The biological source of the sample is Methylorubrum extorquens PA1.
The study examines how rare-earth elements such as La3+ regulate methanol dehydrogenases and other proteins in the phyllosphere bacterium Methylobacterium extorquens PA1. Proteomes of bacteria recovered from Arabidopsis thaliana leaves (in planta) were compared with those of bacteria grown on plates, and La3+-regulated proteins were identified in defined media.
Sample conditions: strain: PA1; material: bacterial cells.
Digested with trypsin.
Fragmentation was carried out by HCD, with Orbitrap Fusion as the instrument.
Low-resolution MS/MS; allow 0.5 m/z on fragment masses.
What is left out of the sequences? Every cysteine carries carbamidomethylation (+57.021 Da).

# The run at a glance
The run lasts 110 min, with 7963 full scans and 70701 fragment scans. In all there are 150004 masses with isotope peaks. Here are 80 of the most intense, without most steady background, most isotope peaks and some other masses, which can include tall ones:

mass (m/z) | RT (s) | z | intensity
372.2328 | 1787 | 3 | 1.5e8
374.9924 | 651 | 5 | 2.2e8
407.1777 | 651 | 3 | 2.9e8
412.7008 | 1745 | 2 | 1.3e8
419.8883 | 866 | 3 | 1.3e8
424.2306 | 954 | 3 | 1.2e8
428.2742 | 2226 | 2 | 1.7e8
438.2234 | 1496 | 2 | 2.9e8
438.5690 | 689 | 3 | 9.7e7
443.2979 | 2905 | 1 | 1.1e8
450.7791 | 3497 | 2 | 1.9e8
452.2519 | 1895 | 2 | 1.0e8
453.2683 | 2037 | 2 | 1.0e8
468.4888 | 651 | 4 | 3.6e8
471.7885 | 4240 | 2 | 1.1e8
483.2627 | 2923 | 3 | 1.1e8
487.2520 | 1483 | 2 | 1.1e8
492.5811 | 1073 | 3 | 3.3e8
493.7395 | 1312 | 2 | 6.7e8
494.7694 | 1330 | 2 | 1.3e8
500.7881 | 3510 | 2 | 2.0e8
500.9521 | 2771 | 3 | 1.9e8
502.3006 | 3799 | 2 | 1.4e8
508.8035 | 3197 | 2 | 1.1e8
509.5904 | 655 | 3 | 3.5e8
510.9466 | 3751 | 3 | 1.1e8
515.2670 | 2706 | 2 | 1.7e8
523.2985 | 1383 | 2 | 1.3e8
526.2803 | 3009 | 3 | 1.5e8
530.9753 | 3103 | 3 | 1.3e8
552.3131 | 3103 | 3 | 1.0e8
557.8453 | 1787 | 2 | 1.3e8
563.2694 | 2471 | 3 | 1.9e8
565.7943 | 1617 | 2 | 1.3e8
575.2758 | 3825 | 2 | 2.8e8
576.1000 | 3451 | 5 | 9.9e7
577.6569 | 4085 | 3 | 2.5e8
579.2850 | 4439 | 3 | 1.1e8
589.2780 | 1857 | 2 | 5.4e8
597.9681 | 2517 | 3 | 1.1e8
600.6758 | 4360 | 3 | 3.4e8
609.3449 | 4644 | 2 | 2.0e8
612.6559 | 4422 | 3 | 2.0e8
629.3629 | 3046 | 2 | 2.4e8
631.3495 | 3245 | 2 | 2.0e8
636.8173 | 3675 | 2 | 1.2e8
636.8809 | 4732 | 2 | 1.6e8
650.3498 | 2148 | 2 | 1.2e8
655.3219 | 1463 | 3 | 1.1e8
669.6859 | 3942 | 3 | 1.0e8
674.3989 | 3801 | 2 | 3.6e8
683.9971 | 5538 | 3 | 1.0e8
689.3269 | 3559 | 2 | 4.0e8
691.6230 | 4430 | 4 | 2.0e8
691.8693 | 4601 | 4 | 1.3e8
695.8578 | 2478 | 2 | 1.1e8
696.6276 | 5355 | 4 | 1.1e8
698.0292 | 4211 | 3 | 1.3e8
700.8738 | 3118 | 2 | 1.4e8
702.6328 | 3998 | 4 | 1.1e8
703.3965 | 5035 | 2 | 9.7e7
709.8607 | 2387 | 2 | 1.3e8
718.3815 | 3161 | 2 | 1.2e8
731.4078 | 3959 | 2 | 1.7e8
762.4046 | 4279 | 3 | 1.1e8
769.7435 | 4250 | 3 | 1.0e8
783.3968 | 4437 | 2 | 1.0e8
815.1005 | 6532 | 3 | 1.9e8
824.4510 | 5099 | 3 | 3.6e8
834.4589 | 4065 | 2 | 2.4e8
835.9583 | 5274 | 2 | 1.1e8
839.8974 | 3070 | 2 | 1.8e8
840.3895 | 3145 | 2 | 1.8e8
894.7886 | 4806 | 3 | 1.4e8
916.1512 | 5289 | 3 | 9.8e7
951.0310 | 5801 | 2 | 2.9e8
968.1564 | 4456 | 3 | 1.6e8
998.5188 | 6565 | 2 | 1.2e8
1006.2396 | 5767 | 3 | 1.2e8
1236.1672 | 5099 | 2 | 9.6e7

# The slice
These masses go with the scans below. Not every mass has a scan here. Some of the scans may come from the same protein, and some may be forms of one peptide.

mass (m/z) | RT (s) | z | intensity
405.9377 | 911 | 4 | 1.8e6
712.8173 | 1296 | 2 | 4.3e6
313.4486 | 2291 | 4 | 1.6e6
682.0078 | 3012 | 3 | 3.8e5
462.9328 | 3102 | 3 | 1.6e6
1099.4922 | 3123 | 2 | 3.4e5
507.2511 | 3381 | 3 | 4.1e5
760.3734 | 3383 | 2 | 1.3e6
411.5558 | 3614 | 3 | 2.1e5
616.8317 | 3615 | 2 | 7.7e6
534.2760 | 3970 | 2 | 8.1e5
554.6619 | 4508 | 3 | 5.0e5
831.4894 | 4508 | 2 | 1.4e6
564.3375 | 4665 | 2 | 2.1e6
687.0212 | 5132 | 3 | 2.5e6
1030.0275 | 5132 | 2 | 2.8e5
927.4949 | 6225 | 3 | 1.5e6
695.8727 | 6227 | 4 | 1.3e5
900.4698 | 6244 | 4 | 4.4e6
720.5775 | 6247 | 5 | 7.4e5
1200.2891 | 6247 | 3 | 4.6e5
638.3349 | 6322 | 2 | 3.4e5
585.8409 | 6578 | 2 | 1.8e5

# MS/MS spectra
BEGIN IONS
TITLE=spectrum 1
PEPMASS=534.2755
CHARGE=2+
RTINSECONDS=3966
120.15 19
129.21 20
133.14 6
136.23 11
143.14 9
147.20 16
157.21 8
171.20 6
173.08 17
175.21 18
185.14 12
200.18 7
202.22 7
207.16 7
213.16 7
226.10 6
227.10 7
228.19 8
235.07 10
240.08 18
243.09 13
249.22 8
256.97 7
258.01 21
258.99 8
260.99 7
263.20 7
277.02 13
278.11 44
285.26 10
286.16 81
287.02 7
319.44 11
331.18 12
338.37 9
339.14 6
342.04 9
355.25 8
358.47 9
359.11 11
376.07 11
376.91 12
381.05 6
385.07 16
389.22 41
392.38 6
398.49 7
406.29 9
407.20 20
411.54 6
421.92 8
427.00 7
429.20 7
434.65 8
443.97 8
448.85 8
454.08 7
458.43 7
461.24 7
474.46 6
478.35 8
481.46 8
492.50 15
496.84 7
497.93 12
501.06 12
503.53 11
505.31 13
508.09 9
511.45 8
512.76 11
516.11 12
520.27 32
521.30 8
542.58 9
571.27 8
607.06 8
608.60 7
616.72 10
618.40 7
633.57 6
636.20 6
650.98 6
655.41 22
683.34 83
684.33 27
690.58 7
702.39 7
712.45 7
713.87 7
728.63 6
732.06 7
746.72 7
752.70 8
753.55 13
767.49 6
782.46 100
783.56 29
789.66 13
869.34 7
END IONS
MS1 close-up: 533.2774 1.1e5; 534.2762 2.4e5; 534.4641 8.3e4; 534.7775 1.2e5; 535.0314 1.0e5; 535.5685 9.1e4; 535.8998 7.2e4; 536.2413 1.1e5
What it could be:
1. DGIVYLEMK	near certain, 99%
Explained peaks:
- y6, 782.46
- y5, 683.34
- b3, 286.16
- y2, 278.11
- y3-H2O, 389.22
- y4, 520.27
- y6 isotope, 783.56
- y5 isotope, 684.33
- y3, 407.20
- b2, 173.08
- y1, 147.20
- imm. Y, 136.23
- y4 isotope, 521.30

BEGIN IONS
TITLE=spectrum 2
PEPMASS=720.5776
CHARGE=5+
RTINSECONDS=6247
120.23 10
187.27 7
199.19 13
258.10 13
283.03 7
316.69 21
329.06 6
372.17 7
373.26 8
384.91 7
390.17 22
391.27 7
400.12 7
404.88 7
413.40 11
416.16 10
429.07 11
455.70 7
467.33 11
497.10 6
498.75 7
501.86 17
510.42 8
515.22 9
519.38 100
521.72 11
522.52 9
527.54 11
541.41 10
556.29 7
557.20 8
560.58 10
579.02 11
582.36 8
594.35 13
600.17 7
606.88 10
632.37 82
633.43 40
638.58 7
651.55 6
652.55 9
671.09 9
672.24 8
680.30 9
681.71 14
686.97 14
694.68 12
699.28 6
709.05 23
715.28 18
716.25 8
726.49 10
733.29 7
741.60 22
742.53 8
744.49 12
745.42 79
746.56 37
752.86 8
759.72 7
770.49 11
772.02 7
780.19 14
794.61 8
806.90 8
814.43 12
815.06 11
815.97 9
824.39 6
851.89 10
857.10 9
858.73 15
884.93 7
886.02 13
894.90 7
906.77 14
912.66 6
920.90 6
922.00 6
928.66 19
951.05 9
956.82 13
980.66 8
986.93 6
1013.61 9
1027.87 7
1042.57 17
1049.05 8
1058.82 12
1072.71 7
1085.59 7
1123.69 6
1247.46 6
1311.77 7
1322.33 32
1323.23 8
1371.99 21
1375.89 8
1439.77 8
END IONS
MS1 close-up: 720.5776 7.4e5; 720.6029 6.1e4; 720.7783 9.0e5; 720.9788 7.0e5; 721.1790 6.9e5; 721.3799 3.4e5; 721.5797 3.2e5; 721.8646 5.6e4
What it could be:
1. LGRPVAFGEDCVGEAAASAIAALKDGDVILLENTR	near certain, 99%
Explained peaks:
- y4, 519.38
- y5, 632.37
- y6, 745.42
- y5 isotope, 633.43
- y6 isotope, 746.56
- y3, 390.17
- b7, 741.60
- y5²⁺, 316.69
- b10, 1042.57
- y7, 858.73
- y12²⁺, 686.97
- y17²⁺, 906.77
- b6, 594.35
- y2-H2O, 258.10
- b14²⁺, 744.49
- b10²⁺, 521.72
- imm. F, 120.23
- b7 isotope, 742.53
- y3-H2O, 372.17
- y3 isotope, 391.27
- y9, 1072.71

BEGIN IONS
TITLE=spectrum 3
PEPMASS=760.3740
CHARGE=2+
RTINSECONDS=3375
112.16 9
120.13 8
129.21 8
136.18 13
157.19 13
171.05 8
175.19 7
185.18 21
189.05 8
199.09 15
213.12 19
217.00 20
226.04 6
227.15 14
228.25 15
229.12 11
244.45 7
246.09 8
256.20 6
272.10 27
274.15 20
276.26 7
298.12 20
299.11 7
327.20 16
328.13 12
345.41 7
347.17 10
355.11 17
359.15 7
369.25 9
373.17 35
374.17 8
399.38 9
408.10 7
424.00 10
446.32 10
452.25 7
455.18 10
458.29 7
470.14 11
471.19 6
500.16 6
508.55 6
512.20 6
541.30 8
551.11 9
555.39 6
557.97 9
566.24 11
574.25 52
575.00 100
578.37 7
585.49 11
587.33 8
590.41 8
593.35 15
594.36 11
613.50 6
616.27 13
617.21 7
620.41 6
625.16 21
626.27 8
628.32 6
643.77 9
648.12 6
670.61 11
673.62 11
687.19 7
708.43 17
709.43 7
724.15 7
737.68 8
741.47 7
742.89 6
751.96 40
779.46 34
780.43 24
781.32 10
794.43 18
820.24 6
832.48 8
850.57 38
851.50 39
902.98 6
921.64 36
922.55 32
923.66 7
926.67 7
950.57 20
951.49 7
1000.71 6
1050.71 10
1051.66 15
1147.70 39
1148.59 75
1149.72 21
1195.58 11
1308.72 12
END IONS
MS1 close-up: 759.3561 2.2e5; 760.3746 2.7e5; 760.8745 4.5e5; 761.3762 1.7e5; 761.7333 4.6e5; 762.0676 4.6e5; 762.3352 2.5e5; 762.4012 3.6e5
What it could be:
1. VGDTPEAAADFVATR	near certain, 99%
Explained peaks:
- y11²⁺, 574.25
- y11, 1147.70
- y8, 850.57
- y9, 921.64
- b4, 373.17
- y7, 779.46
- b3, 272.10
- y12²⁺, 625.16
- b9-H2O, 794.43
- y6, 708.43
- b4-H2O, 355.11
- y5, 593.35
- b2, 157.19
- b5, 470.14
- y4, 446.32
- y10, 1050.71
- y3, 347.17
- y8-H2O, 832.48
- a2, 129.21
- imm. F, 120.13
- b4 isotope, 374.17
- b8, 741.47
- y6 isotope, 709.43
- y2, 276.26
- b5-H2O, 452.25
- y1, 175.19

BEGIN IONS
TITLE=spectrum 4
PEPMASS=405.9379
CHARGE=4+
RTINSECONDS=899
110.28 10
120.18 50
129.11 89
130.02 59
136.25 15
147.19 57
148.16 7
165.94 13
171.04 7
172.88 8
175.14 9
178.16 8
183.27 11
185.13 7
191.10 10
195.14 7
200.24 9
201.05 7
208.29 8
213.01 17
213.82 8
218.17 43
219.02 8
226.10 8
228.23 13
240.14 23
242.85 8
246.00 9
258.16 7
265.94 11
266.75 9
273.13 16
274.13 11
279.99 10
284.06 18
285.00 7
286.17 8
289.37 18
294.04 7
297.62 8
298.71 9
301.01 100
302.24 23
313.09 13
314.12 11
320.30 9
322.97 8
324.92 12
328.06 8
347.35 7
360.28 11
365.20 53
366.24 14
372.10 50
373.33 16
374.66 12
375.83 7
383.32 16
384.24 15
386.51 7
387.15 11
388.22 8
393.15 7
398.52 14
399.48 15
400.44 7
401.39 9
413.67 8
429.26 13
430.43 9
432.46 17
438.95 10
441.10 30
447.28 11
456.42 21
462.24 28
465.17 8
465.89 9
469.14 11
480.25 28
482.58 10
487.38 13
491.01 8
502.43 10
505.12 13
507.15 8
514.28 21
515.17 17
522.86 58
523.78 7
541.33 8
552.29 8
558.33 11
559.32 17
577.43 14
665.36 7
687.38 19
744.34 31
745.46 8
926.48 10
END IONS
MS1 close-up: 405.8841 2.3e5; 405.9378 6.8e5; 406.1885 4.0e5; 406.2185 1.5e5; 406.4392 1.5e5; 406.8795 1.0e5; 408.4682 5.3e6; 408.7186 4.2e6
What it could be:
1. YHAGEEKNDPDFAK	near certain, 99%
Explained peaks:
- b2, 301.01
- y1-H2O, 129.11
- b9²⁺, 522.86
- y1, 147.19
- y3, 365.20
- imm. F, 120.18
- b3, 372.10
- y2, 218.17
- y12³⁺, 441.10
- y4-H2O, 462.24
- y4, 480.25
- b6, 687.38
- y5-H2O, 559.32
- a2, 273.13
- y5, 577.43
- y3 isotope, 366.24
- b4, 429.26
- b5, 558.33
- b8²⁺, 465.17

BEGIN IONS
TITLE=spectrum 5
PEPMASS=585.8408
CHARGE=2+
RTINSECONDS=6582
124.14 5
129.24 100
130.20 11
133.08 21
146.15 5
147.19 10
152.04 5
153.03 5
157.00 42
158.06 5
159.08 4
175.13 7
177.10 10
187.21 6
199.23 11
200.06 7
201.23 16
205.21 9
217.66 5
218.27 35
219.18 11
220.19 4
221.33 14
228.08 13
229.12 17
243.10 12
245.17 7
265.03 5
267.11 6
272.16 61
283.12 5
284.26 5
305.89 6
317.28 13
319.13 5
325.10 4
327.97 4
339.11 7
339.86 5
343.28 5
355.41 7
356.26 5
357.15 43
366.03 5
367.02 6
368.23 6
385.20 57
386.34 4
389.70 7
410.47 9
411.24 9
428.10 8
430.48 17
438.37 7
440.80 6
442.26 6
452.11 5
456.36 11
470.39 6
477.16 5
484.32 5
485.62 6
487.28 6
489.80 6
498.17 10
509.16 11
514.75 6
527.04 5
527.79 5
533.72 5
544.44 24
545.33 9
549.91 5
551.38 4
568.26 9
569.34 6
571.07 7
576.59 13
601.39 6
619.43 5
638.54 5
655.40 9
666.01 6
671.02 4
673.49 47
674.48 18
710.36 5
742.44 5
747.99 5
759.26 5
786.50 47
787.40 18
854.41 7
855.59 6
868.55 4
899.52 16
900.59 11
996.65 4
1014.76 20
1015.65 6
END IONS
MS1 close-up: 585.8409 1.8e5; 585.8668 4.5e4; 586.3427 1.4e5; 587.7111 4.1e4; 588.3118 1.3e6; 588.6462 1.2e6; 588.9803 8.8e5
What it could be:
1. (carb)-IDLLENLVAK	very likely, 90%
Explained peaks:
- a1, 129.24
- b2, 272.16
- b3, 385.20
- y7, 786.50
- y6, 673.49
- a3, 357.15
- b1, 157.00
- y2, 218.27
- y5, 544.44
- y9, 1014.76
- y6 isotope, 674.48
- y7 isotope, 787.40
- y4, 430.48
- y8, 899.52
- y2-NH3, 201.23
- y3, 317.28
- y8 isotope, 900.59
- y1, 147.19
- b4, 498.17
- y5 isotope, 545.33
- y6-H2O, 655.40
- b7, 854.41
- a4, 470.39
- y9 isotope, 1015.65
- b3 isotope, 386.34

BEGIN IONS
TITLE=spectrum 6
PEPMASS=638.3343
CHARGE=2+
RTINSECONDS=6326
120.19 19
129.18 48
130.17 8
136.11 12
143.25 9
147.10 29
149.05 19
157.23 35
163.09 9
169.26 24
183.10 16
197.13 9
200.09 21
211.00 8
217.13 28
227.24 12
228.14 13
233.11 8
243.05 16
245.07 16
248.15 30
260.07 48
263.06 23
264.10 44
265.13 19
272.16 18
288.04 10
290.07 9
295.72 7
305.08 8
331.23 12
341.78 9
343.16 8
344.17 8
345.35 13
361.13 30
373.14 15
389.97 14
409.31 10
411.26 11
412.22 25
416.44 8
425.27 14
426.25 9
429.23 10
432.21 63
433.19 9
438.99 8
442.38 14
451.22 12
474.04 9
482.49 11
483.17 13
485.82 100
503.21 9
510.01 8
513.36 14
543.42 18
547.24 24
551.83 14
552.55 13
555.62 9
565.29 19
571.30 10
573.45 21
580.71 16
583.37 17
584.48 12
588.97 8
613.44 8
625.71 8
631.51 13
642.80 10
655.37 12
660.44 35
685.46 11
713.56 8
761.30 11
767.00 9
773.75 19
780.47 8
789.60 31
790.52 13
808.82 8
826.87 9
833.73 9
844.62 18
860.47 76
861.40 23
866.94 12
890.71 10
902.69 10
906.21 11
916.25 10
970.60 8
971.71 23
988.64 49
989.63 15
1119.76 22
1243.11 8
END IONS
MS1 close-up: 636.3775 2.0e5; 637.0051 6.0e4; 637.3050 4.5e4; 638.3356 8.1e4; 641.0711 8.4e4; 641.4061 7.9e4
What it could be:
1. (carb)-LMQAELDALTK	very likely, 85%
Explained peaks:
- y9-H2O²⁺, 485.82
- y8, 860.47
- y4, 432.21
- y9, 988.64
- a2, 260.07
- a1, 129.18
- b1, 157.23
- y6, 660.44
- y7, 789.60
- y3, 361.13
- y2, 248.15
- y1, 147.10
- y5, 547.24
- y8 isotope, 861.40
- y10, 1119.76
- y9 isotope, 989.63
- y7 isotope, 790.52
- b2, 288.04
- y4 isotope, 433.19
- y3-NH3, 344.17
- b3, 416.44
- y9-H2O, 970.60

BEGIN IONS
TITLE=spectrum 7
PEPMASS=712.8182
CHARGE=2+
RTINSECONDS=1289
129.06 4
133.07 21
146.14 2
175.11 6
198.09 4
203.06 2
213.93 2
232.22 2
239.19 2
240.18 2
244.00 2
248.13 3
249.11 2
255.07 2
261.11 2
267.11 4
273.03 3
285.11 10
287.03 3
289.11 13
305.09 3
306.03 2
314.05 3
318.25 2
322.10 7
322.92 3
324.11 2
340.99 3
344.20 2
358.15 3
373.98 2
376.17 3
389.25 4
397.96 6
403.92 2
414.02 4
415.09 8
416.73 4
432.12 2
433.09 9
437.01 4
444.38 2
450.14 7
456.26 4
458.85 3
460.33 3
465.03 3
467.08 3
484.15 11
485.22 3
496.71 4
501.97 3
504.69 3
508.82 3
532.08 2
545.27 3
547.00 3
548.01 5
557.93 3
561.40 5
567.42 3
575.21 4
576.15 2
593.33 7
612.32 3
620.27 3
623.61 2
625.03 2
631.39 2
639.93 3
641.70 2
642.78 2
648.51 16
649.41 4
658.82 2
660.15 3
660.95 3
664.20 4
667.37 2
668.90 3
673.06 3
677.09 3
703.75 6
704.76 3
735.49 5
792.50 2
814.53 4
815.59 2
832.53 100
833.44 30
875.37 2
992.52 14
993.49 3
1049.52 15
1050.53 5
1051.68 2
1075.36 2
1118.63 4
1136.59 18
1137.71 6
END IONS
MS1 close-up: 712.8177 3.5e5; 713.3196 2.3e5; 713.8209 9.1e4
What it could be:
1. GACSGCPSSTATLR	near certain, 99%
Explained peaks:
- y8, 832.53
- y8 isotope, 833.44
- y11, 1136.59
- y6, 648.51
- y10, 1049.52
- y9, 992.52
- b3, 289.11
- b5, 433.09
- b6, 593.33
- y11 isotope, 1137.71
- y1, 175.11
- y10 isotope, 1050.53
- y7, 735.49
- y5, 561.40
- y8-H2O, 814.53
- b6-H2O, 575.21
- b2, 129.06
- y3, 389.25
- y11-H2O, 1118.63
- y6 isotope, 649.41
- y9 isotope, 993.49
- y4, 460.33
- b4, 376.17
- b4-H2O, 358.15
- y6-NH3, 631.39
- a3, 261.11
- y8-H2O isotope, 815.59
- b6-H2O isotope, 576.15

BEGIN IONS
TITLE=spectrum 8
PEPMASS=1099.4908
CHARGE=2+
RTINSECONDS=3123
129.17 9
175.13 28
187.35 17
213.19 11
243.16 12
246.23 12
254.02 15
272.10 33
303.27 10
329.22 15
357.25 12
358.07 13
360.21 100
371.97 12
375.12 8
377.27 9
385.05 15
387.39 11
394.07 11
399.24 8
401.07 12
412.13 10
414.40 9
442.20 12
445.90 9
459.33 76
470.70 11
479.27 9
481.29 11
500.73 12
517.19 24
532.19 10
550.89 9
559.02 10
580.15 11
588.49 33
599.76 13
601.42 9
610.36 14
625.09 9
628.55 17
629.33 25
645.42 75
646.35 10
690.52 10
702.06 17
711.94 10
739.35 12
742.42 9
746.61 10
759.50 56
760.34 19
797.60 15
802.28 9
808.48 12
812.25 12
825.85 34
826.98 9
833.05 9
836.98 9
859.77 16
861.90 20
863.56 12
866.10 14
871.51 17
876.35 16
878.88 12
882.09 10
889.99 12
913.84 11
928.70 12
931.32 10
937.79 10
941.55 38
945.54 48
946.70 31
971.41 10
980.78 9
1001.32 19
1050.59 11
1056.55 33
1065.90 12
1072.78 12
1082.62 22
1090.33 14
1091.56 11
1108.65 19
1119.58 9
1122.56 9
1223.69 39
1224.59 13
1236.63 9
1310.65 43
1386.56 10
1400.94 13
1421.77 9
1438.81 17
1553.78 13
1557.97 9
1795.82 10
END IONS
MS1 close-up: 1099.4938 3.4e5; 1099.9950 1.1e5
What it could be:
1. TSTLNQDQSDYWNGEVGQR	near certain, 99%
Explained peaks:
- y3, 360.21
- y4, 459.33
- y6 or b6, 645.42
- y7, 759.50
- y8, 945.54
- y11, 1310.65
- y10, 1223.69
- y5, 588.49
- b3-H2O, 272.10
- y8 isotope, 946.70
- y1, 175.13
- b5, 517.19
- y9, 1108.65
- b8-NH3, 871.51
- y12, 1438.81
- y13 or b13, 1553.78
- y10 isotope, 1224.59
- y15, 1795.82
- y2, 303.27
- b11-NH3, 1236.63
- b7-H2O or y7-NH3, 742.42
- b12-H2O or y12-NH3, 1421.77

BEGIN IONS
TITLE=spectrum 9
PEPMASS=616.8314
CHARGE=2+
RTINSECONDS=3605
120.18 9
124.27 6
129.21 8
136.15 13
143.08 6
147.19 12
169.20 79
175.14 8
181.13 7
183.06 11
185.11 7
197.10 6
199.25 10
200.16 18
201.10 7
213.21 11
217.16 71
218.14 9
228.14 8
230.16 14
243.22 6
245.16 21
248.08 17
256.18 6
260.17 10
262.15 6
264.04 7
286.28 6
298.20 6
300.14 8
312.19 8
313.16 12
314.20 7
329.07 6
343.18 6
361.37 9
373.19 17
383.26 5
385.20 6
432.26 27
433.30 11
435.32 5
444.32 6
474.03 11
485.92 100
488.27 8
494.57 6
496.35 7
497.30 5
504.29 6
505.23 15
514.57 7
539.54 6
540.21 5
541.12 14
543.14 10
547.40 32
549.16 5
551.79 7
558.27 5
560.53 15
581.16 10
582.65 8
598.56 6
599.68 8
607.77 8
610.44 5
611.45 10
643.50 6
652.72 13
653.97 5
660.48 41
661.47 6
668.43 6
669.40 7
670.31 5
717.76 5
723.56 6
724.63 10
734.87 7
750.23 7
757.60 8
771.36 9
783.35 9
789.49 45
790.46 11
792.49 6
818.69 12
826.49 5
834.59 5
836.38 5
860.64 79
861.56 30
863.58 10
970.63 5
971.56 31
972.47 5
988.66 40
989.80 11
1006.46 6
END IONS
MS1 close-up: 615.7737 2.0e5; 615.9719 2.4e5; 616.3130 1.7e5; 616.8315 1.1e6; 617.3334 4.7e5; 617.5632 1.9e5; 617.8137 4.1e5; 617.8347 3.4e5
Relative to scan 6, the neutral mass is about 43.01 Da lighter. Recurring here: that scan's y2, y3, y4, y5, y6, y7, y8 and y9. Shifted by that mass: scan 6's b2 to 245.16, b3 to 373.19.
What it could be:
1. LMQAELDALTK	near certain, 99%
Explained peaks:
- y8, 860.64
- a2, 217.16
- y7, 789.49
- y6, 660.48
- y9, 988.66
- y5, 547.40
- y9-NH3, 971.56
- y8 isotope, 861.56
- y4, 432.26
- b2, 245.16
- b3, 373.19
- y2, 248.08
- y10²⁺, 560.53
- y1, 147.19
- y7 isotope, 790.46
- y4 isotope, 433.30
- y9 isotope, 989.80
- b7-H2O, 783.35
- y3, 361.37
- y1-H2O, 129.21
- b6-NH3, 669.40
- y6-NH3, 643.50
- b6-H2O, 668.43
- b4, 444.32
- y6 isotope, 661.47
- y9-NH3 isotope, 972.47
- y9-H2O, 970.63

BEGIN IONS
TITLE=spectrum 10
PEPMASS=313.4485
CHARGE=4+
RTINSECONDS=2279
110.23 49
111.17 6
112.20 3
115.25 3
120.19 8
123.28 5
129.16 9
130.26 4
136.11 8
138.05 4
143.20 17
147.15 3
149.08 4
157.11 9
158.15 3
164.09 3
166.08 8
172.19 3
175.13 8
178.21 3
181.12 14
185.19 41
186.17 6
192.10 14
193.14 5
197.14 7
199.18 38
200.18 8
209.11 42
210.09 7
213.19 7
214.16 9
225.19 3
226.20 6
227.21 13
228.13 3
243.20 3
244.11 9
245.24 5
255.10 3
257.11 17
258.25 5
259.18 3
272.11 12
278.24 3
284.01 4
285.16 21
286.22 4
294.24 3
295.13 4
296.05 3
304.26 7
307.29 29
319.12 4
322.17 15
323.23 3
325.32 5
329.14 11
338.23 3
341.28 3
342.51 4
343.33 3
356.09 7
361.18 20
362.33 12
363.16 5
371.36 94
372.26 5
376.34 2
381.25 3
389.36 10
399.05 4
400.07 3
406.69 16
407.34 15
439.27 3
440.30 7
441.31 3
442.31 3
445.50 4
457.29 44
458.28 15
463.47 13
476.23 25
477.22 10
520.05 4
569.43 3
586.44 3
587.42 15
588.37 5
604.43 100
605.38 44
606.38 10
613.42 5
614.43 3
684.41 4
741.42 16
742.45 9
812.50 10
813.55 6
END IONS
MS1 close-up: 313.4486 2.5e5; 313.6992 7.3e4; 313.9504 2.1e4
What it could be:
1. VILLAHFGRPK	near certain, 99%
Explained peaks:
- y5, 604.43
- y6²⁺, 371.36
- imm. H, 110.23
- y4, 457.29
- y5 isotope, 605.38
- a2, 185.19
- y7²⁺, 406.69
- y6, 741.42
- y4 isotope, 458.28
- y2-NH3, 227.21
- y8²⁺, 463.47
- y7, 812.50
- y1-H2O, 129.16
- y6 isotope, 742.45
- y2, 244.11
- imm. F, 120.19
- b2, 213.19
- y7 isotope, 813.55
- y1, 147.15

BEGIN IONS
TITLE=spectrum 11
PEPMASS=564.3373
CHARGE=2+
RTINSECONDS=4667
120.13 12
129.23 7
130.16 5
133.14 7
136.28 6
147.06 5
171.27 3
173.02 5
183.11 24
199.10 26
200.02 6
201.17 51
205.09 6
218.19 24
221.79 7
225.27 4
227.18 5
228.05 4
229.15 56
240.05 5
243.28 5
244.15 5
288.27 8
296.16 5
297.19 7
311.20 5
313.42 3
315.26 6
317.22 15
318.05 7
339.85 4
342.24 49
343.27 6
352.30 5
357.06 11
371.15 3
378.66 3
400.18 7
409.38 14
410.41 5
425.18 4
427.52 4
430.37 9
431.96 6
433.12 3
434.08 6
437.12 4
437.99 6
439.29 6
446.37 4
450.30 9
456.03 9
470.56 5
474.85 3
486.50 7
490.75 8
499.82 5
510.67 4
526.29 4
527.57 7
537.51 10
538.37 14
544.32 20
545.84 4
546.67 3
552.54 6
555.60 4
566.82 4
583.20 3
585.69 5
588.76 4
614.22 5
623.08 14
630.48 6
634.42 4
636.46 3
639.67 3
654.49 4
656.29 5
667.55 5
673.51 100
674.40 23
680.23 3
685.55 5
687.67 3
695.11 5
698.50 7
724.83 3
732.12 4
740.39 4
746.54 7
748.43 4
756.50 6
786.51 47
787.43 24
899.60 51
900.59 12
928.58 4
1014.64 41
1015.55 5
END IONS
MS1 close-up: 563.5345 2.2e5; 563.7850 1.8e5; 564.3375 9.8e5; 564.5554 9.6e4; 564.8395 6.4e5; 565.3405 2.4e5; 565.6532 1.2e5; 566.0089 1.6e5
Relative to scan 5, the neutral mass is about 43.01 Da lighter. The peaks in common include that scan's y2, y3, y4, y5, y6, y7, y8 and y9. Moved by the same mass: scan 5's b2 to 229.15, b3 to 342.24.
What it could be:
1. IDLLENLVAK	near certain, 99%
Explained peaks:
- y6, 673.51
- b2, 229.15
- a2, 201.17
- y8, 899.60
- b3, 342.24
- y7, 786.51
- y9, 1014.64
- y7 isotope, 787.43
- y2, 218.19
- y6 isotope, 674.40
- y5, 544.32
- y3, 317.22
- y8 isotope, 900.59
- y4, 430.37
- y8²⁺, 450.30
- b6, 698.50
- y1, 147.06
- y9 isotope, 1015.55

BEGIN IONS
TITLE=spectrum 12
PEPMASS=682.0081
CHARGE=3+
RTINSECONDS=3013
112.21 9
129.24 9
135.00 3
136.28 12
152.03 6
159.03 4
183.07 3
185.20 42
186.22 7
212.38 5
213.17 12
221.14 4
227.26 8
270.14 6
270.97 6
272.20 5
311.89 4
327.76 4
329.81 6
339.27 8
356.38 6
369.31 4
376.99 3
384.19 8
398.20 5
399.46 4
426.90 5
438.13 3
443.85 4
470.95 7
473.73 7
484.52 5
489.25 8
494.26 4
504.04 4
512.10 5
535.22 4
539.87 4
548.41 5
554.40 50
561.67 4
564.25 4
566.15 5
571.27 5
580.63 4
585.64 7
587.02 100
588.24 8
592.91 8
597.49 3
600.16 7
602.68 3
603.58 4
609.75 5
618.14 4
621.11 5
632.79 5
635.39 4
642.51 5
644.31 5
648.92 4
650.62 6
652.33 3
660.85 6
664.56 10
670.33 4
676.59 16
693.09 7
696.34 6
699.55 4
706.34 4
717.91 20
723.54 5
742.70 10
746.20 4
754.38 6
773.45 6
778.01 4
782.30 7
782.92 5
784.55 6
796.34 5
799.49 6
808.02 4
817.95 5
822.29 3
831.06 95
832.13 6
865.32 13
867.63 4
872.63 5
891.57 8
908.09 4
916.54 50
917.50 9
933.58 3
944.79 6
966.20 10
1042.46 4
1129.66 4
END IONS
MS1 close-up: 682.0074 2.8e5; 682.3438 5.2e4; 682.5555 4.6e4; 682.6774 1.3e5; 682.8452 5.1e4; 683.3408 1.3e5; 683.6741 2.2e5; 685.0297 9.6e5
What it could be:
1. LVGNPEFDPEAEGSSAIRR	near certain, 99%
Explained peaks:
- y11²⁺, 587.02
- y15²⁺, 831.06
- y17²⁺, 916.54
- y15³⁺, 554.40
- a2, 185.20
- y13²⁺, 717.91
- b2, 213.17
- y18²⁺, 966.20
- b4, 384.19
- b3, 270.14

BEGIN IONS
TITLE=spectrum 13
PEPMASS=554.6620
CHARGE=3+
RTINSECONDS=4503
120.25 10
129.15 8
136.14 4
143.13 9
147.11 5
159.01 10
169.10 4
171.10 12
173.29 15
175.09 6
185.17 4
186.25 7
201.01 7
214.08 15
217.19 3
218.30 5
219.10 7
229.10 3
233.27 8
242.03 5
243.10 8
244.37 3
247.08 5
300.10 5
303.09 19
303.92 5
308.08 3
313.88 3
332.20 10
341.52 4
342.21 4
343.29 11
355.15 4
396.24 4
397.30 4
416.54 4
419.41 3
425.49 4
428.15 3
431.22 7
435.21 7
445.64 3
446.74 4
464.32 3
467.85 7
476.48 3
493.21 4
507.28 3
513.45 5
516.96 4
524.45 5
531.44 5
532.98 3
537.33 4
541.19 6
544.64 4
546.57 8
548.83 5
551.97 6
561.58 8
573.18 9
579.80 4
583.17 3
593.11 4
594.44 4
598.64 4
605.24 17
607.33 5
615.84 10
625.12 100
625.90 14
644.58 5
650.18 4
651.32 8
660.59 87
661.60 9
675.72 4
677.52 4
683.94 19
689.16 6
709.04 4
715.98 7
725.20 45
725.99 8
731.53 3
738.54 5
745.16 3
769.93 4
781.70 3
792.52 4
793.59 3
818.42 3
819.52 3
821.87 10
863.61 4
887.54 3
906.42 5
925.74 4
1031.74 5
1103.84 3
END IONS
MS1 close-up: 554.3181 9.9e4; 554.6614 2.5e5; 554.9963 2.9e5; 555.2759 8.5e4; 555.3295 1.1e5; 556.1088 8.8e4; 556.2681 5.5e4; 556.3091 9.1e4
What it could be:
1. (carb)-GLEAPARPVIAIVGGAK	very likely, 85%
Explained peaks:
- y13²⁺, 625.12
- y14²⁺, 660.59
- y15²⁺, 725.20
- b2, 214.08
- b3, 343.29
- y4, 332.20
- y1-H2O, 129.15
- y5, 431.22
- y1, 147.11
- y2, 218.30
- b7, 738.54

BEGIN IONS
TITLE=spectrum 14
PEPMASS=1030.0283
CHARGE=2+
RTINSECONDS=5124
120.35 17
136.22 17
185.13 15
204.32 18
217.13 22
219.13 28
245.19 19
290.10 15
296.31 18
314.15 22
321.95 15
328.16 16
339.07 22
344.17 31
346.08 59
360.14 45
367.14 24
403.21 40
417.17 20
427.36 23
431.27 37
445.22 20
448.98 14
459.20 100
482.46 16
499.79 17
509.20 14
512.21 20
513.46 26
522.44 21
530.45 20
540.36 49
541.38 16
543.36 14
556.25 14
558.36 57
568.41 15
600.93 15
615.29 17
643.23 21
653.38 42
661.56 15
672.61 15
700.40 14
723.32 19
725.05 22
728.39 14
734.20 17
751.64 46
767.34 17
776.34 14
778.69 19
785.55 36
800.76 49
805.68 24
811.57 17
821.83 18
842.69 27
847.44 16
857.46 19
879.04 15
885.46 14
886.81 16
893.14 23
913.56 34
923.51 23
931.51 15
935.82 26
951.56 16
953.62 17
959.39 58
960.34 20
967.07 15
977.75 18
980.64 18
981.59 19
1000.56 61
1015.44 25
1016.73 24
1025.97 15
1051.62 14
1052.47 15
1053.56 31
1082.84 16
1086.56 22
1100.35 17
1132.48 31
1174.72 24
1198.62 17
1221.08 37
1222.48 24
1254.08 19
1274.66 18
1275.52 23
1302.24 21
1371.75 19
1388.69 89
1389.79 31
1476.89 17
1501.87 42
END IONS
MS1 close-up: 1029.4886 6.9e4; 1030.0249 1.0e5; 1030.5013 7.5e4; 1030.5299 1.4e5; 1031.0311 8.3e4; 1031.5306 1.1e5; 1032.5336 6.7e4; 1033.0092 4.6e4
What it could be:
1. VDMLVIGGGMANTFLHAQGK	near certain, 99%
Explained peaks:
- b4, 459.20
- y14, 1388.69
- b3, 346.08
- b5, 558.36
- y5, 540.36
- y7 or y16²⁺, 800.76
- y15²⁺, 751.64
- y6, 653.38
- y15, 1501.87
- y4, 403.21
- a4, 431.27
- b8, 785.55
- y14 isotope, 1389.79
- b9, 842.69
- y9, 1015.44
- y10, 1086.56
- y3-H2O, 314.15
- a5, 530.45
- y14-NH3, 1371.75
- y19²⁺, 980.64
- y2, 204.32
- y12, 1274.66
- b8-H2O, 767.34
- y5 isotope, 541.38
- b3-H2O, 328.16
- a7, 700.40
- b7, 728.39

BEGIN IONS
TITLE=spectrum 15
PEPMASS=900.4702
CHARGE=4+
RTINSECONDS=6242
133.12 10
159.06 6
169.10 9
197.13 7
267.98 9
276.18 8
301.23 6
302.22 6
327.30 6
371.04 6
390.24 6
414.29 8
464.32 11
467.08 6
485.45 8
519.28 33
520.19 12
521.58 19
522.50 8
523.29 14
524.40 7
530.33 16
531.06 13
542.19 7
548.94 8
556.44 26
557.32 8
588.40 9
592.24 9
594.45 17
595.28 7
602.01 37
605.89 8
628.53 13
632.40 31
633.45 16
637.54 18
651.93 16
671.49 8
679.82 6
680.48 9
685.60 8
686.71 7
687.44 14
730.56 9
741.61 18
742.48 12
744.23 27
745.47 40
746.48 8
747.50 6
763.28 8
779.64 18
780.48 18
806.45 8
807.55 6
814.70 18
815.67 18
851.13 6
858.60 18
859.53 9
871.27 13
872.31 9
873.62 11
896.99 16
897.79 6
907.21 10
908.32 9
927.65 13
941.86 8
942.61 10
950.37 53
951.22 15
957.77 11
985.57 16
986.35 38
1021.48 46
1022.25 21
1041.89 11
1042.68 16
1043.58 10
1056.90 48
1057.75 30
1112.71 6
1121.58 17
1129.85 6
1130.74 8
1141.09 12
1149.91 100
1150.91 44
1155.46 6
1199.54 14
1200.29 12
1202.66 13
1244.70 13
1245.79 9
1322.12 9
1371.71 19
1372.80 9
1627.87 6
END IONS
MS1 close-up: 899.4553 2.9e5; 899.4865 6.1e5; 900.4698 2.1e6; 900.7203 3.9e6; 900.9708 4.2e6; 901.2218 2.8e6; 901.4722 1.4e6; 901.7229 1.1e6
Same neutral mass as scan 2, at another charge and at about the same time. Recurring here: scan 2's b6, b7, b10, y3, y4, y5, y6 and y7.
What it could be:
1. LGRPVAFGEDCVGEAAASAIAALKDGDVILLENTR	near certain, 99%
Explained peaks:
- y23²⁺, 1149.91
- y18²⁺, 950.37
- y21²⁺, 1056.90
- y20²⁺, 1021.48
- y6, 745.47
- b11²⁺, 602.01
- y4, 519.28
- y5, 632.40
- b16²⁺, 815.67
- b7, 741.61
- y7, 858.60
- y15²⁺, 814.70
- b6, 594.45
- y22²⁺, 1121.58
- y19²⁺, 985.57
- y5 isotope, 633.45
- b10, 1042.68
- b5, 523.29
- y24²⁺, 1199.54
- y11, 1244.70
- y16²⁺, 871.27
- b11, 1202.66
- b9, 927.65
- y4 isotope, 520.19
- y8, 957.77
- b9²⁺, 464.32
- b10 isotope, 1043.58
- y7 isotope, 859.53
- y12, 1372.80
- y11 isotope, 1245.79
- y6 isotope, 746.48
- y2, 276.18
- b6 isotope, 595.28
- y3, 390.24
- b3, 327.30
- b13²⁺, 679.82
- b17²⁺, 851.13
- y10, 1129.85

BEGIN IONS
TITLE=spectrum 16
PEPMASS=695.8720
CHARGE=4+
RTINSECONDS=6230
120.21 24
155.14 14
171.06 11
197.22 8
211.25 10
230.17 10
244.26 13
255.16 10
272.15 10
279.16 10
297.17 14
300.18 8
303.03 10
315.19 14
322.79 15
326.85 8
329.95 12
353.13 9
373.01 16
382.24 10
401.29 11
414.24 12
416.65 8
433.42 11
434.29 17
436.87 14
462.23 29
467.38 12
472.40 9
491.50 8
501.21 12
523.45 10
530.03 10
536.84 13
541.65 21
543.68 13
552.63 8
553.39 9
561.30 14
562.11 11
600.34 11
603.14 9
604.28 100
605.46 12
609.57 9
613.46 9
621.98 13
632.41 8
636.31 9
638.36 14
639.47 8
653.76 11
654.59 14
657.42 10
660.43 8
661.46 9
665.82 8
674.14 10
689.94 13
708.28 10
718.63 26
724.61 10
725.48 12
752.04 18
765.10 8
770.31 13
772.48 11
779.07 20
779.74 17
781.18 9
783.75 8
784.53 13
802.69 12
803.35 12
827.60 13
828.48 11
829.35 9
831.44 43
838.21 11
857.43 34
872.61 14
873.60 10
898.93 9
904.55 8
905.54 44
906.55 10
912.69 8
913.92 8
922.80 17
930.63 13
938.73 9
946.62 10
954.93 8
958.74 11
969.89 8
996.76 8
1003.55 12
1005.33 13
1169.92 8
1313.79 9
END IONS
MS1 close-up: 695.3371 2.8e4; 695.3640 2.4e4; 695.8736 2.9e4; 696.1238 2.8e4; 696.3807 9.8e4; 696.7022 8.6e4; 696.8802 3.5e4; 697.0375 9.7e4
What it could be:
1. SPLATALFAVPGVSGVYFGHDFISVTK	near certain, 99%
Explained peaks:
- y17³⁺ or b13-H2O²⁺, 604.28
- y17²⁺, 905.54
- y16²⁺, 857.43
- imm. F, 120.21
- y14²⁺, 779.07
- y4, 434.29
- b9, 872.61
- b7, 654.59
- y9, 1003.55
- b9 isotope, 873.60
- b6-H2O, 523.45
- y8, 946.62
- y11, 1313.79
- b8-H2O, 783.75

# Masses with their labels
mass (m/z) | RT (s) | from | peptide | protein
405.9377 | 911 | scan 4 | YHAGEEKNDPDFAK | pgk
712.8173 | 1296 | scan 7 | GACSGCPSSTATLR | NifU family protein (A0A1S1P615)
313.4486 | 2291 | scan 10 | VILLAHFGRPK | pgk
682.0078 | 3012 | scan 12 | LVGNPEFDPEAEGSSAIRR | Lipopolysaccharide biosynthesis protein (A0AAX3WKA7)
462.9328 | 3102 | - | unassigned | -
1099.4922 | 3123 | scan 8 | TSTLNQDQSDYWNGEVGQR | Methyltransferase type 11 (B7KPG4)
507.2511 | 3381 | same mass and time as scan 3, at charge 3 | VGDTPEAAADFVATR | Methyltransferase type 11 (B7KPG4)
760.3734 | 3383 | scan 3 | VGDTPEAAADFVATR | Methyltransferase type 11 (B7KPG4)
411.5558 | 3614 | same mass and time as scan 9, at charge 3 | LMQAELDALTK | pgk
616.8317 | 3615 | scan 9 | LMQAELDALTK | pgk
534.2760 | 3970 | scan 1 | DGIVYLEMK | NifU family protein (A0A1S1P615)
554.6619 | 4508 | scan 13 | (carb)-GLEAPARPVIAIVGGAK | pgk
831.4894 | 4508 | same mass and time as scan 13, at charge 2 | (carb)-GLEAPARPVIAIVGGAK | pgk
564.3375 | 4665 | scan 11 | IDLLENLVAK | pgk
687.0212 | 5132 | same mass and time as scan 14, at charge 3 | VDMLVIGGGMANTFLHAQGK | pgk
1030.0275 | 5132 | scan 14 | VDMLVIGGGMANTFLHAQGK | pgk
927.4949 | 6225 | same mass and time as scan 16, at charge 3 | SPLATALFAVPGVSGVYFGHDFISVTK | NifU family protein (A0A1S1P615)
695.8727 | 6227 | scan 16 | SPLATALFAVPGVSGVYFGHDFISVTK | NifU family protein (A0A1S1P615)
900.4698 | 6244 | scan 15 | LGRPVAFGEDCVGEAAASAIAALKDGDVILLENTR | pgk
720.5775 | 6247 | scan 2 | LGRPVAFGEDCVGEAAASAIAALKDGDVILLENTR | pgk
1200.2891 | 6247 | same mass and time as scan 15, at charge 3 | LGRPVAFGEDCVGEAAASAIAALKDGDVILLENTR | pgk
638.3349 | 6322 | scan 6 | (carb)-LMQAELDALTK | pgk
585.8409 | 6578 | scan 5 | (carb)-IDLLENLVAK | pgk

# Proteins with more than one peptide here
- Scans 1, 7 and 16: 3 peptides of NifU family protein (BK022_10480, A0A1S1P615, Methylorubrum extorquens). These scans cover residues 39-65 and 146-168 of its 188 residues.
- Scans 2, 4, 5, 6, 9, 10, 11, 13, 14 and 15: 7 peptides of Phosphoglycerate kinase (pgk, A9W5A7, Methylorubrum extorquens). These scans cover residues 56-66, 86-134, 172-199 and 204-233 of its 400 residues.
- Scans 3 and 8: 2 peptides of Methyltransferase type 11 (Mchl_1159, B7KPG4, Methylorubrum extorquens). These scans cover residues 2-20 and 220-234 of its 282 residues.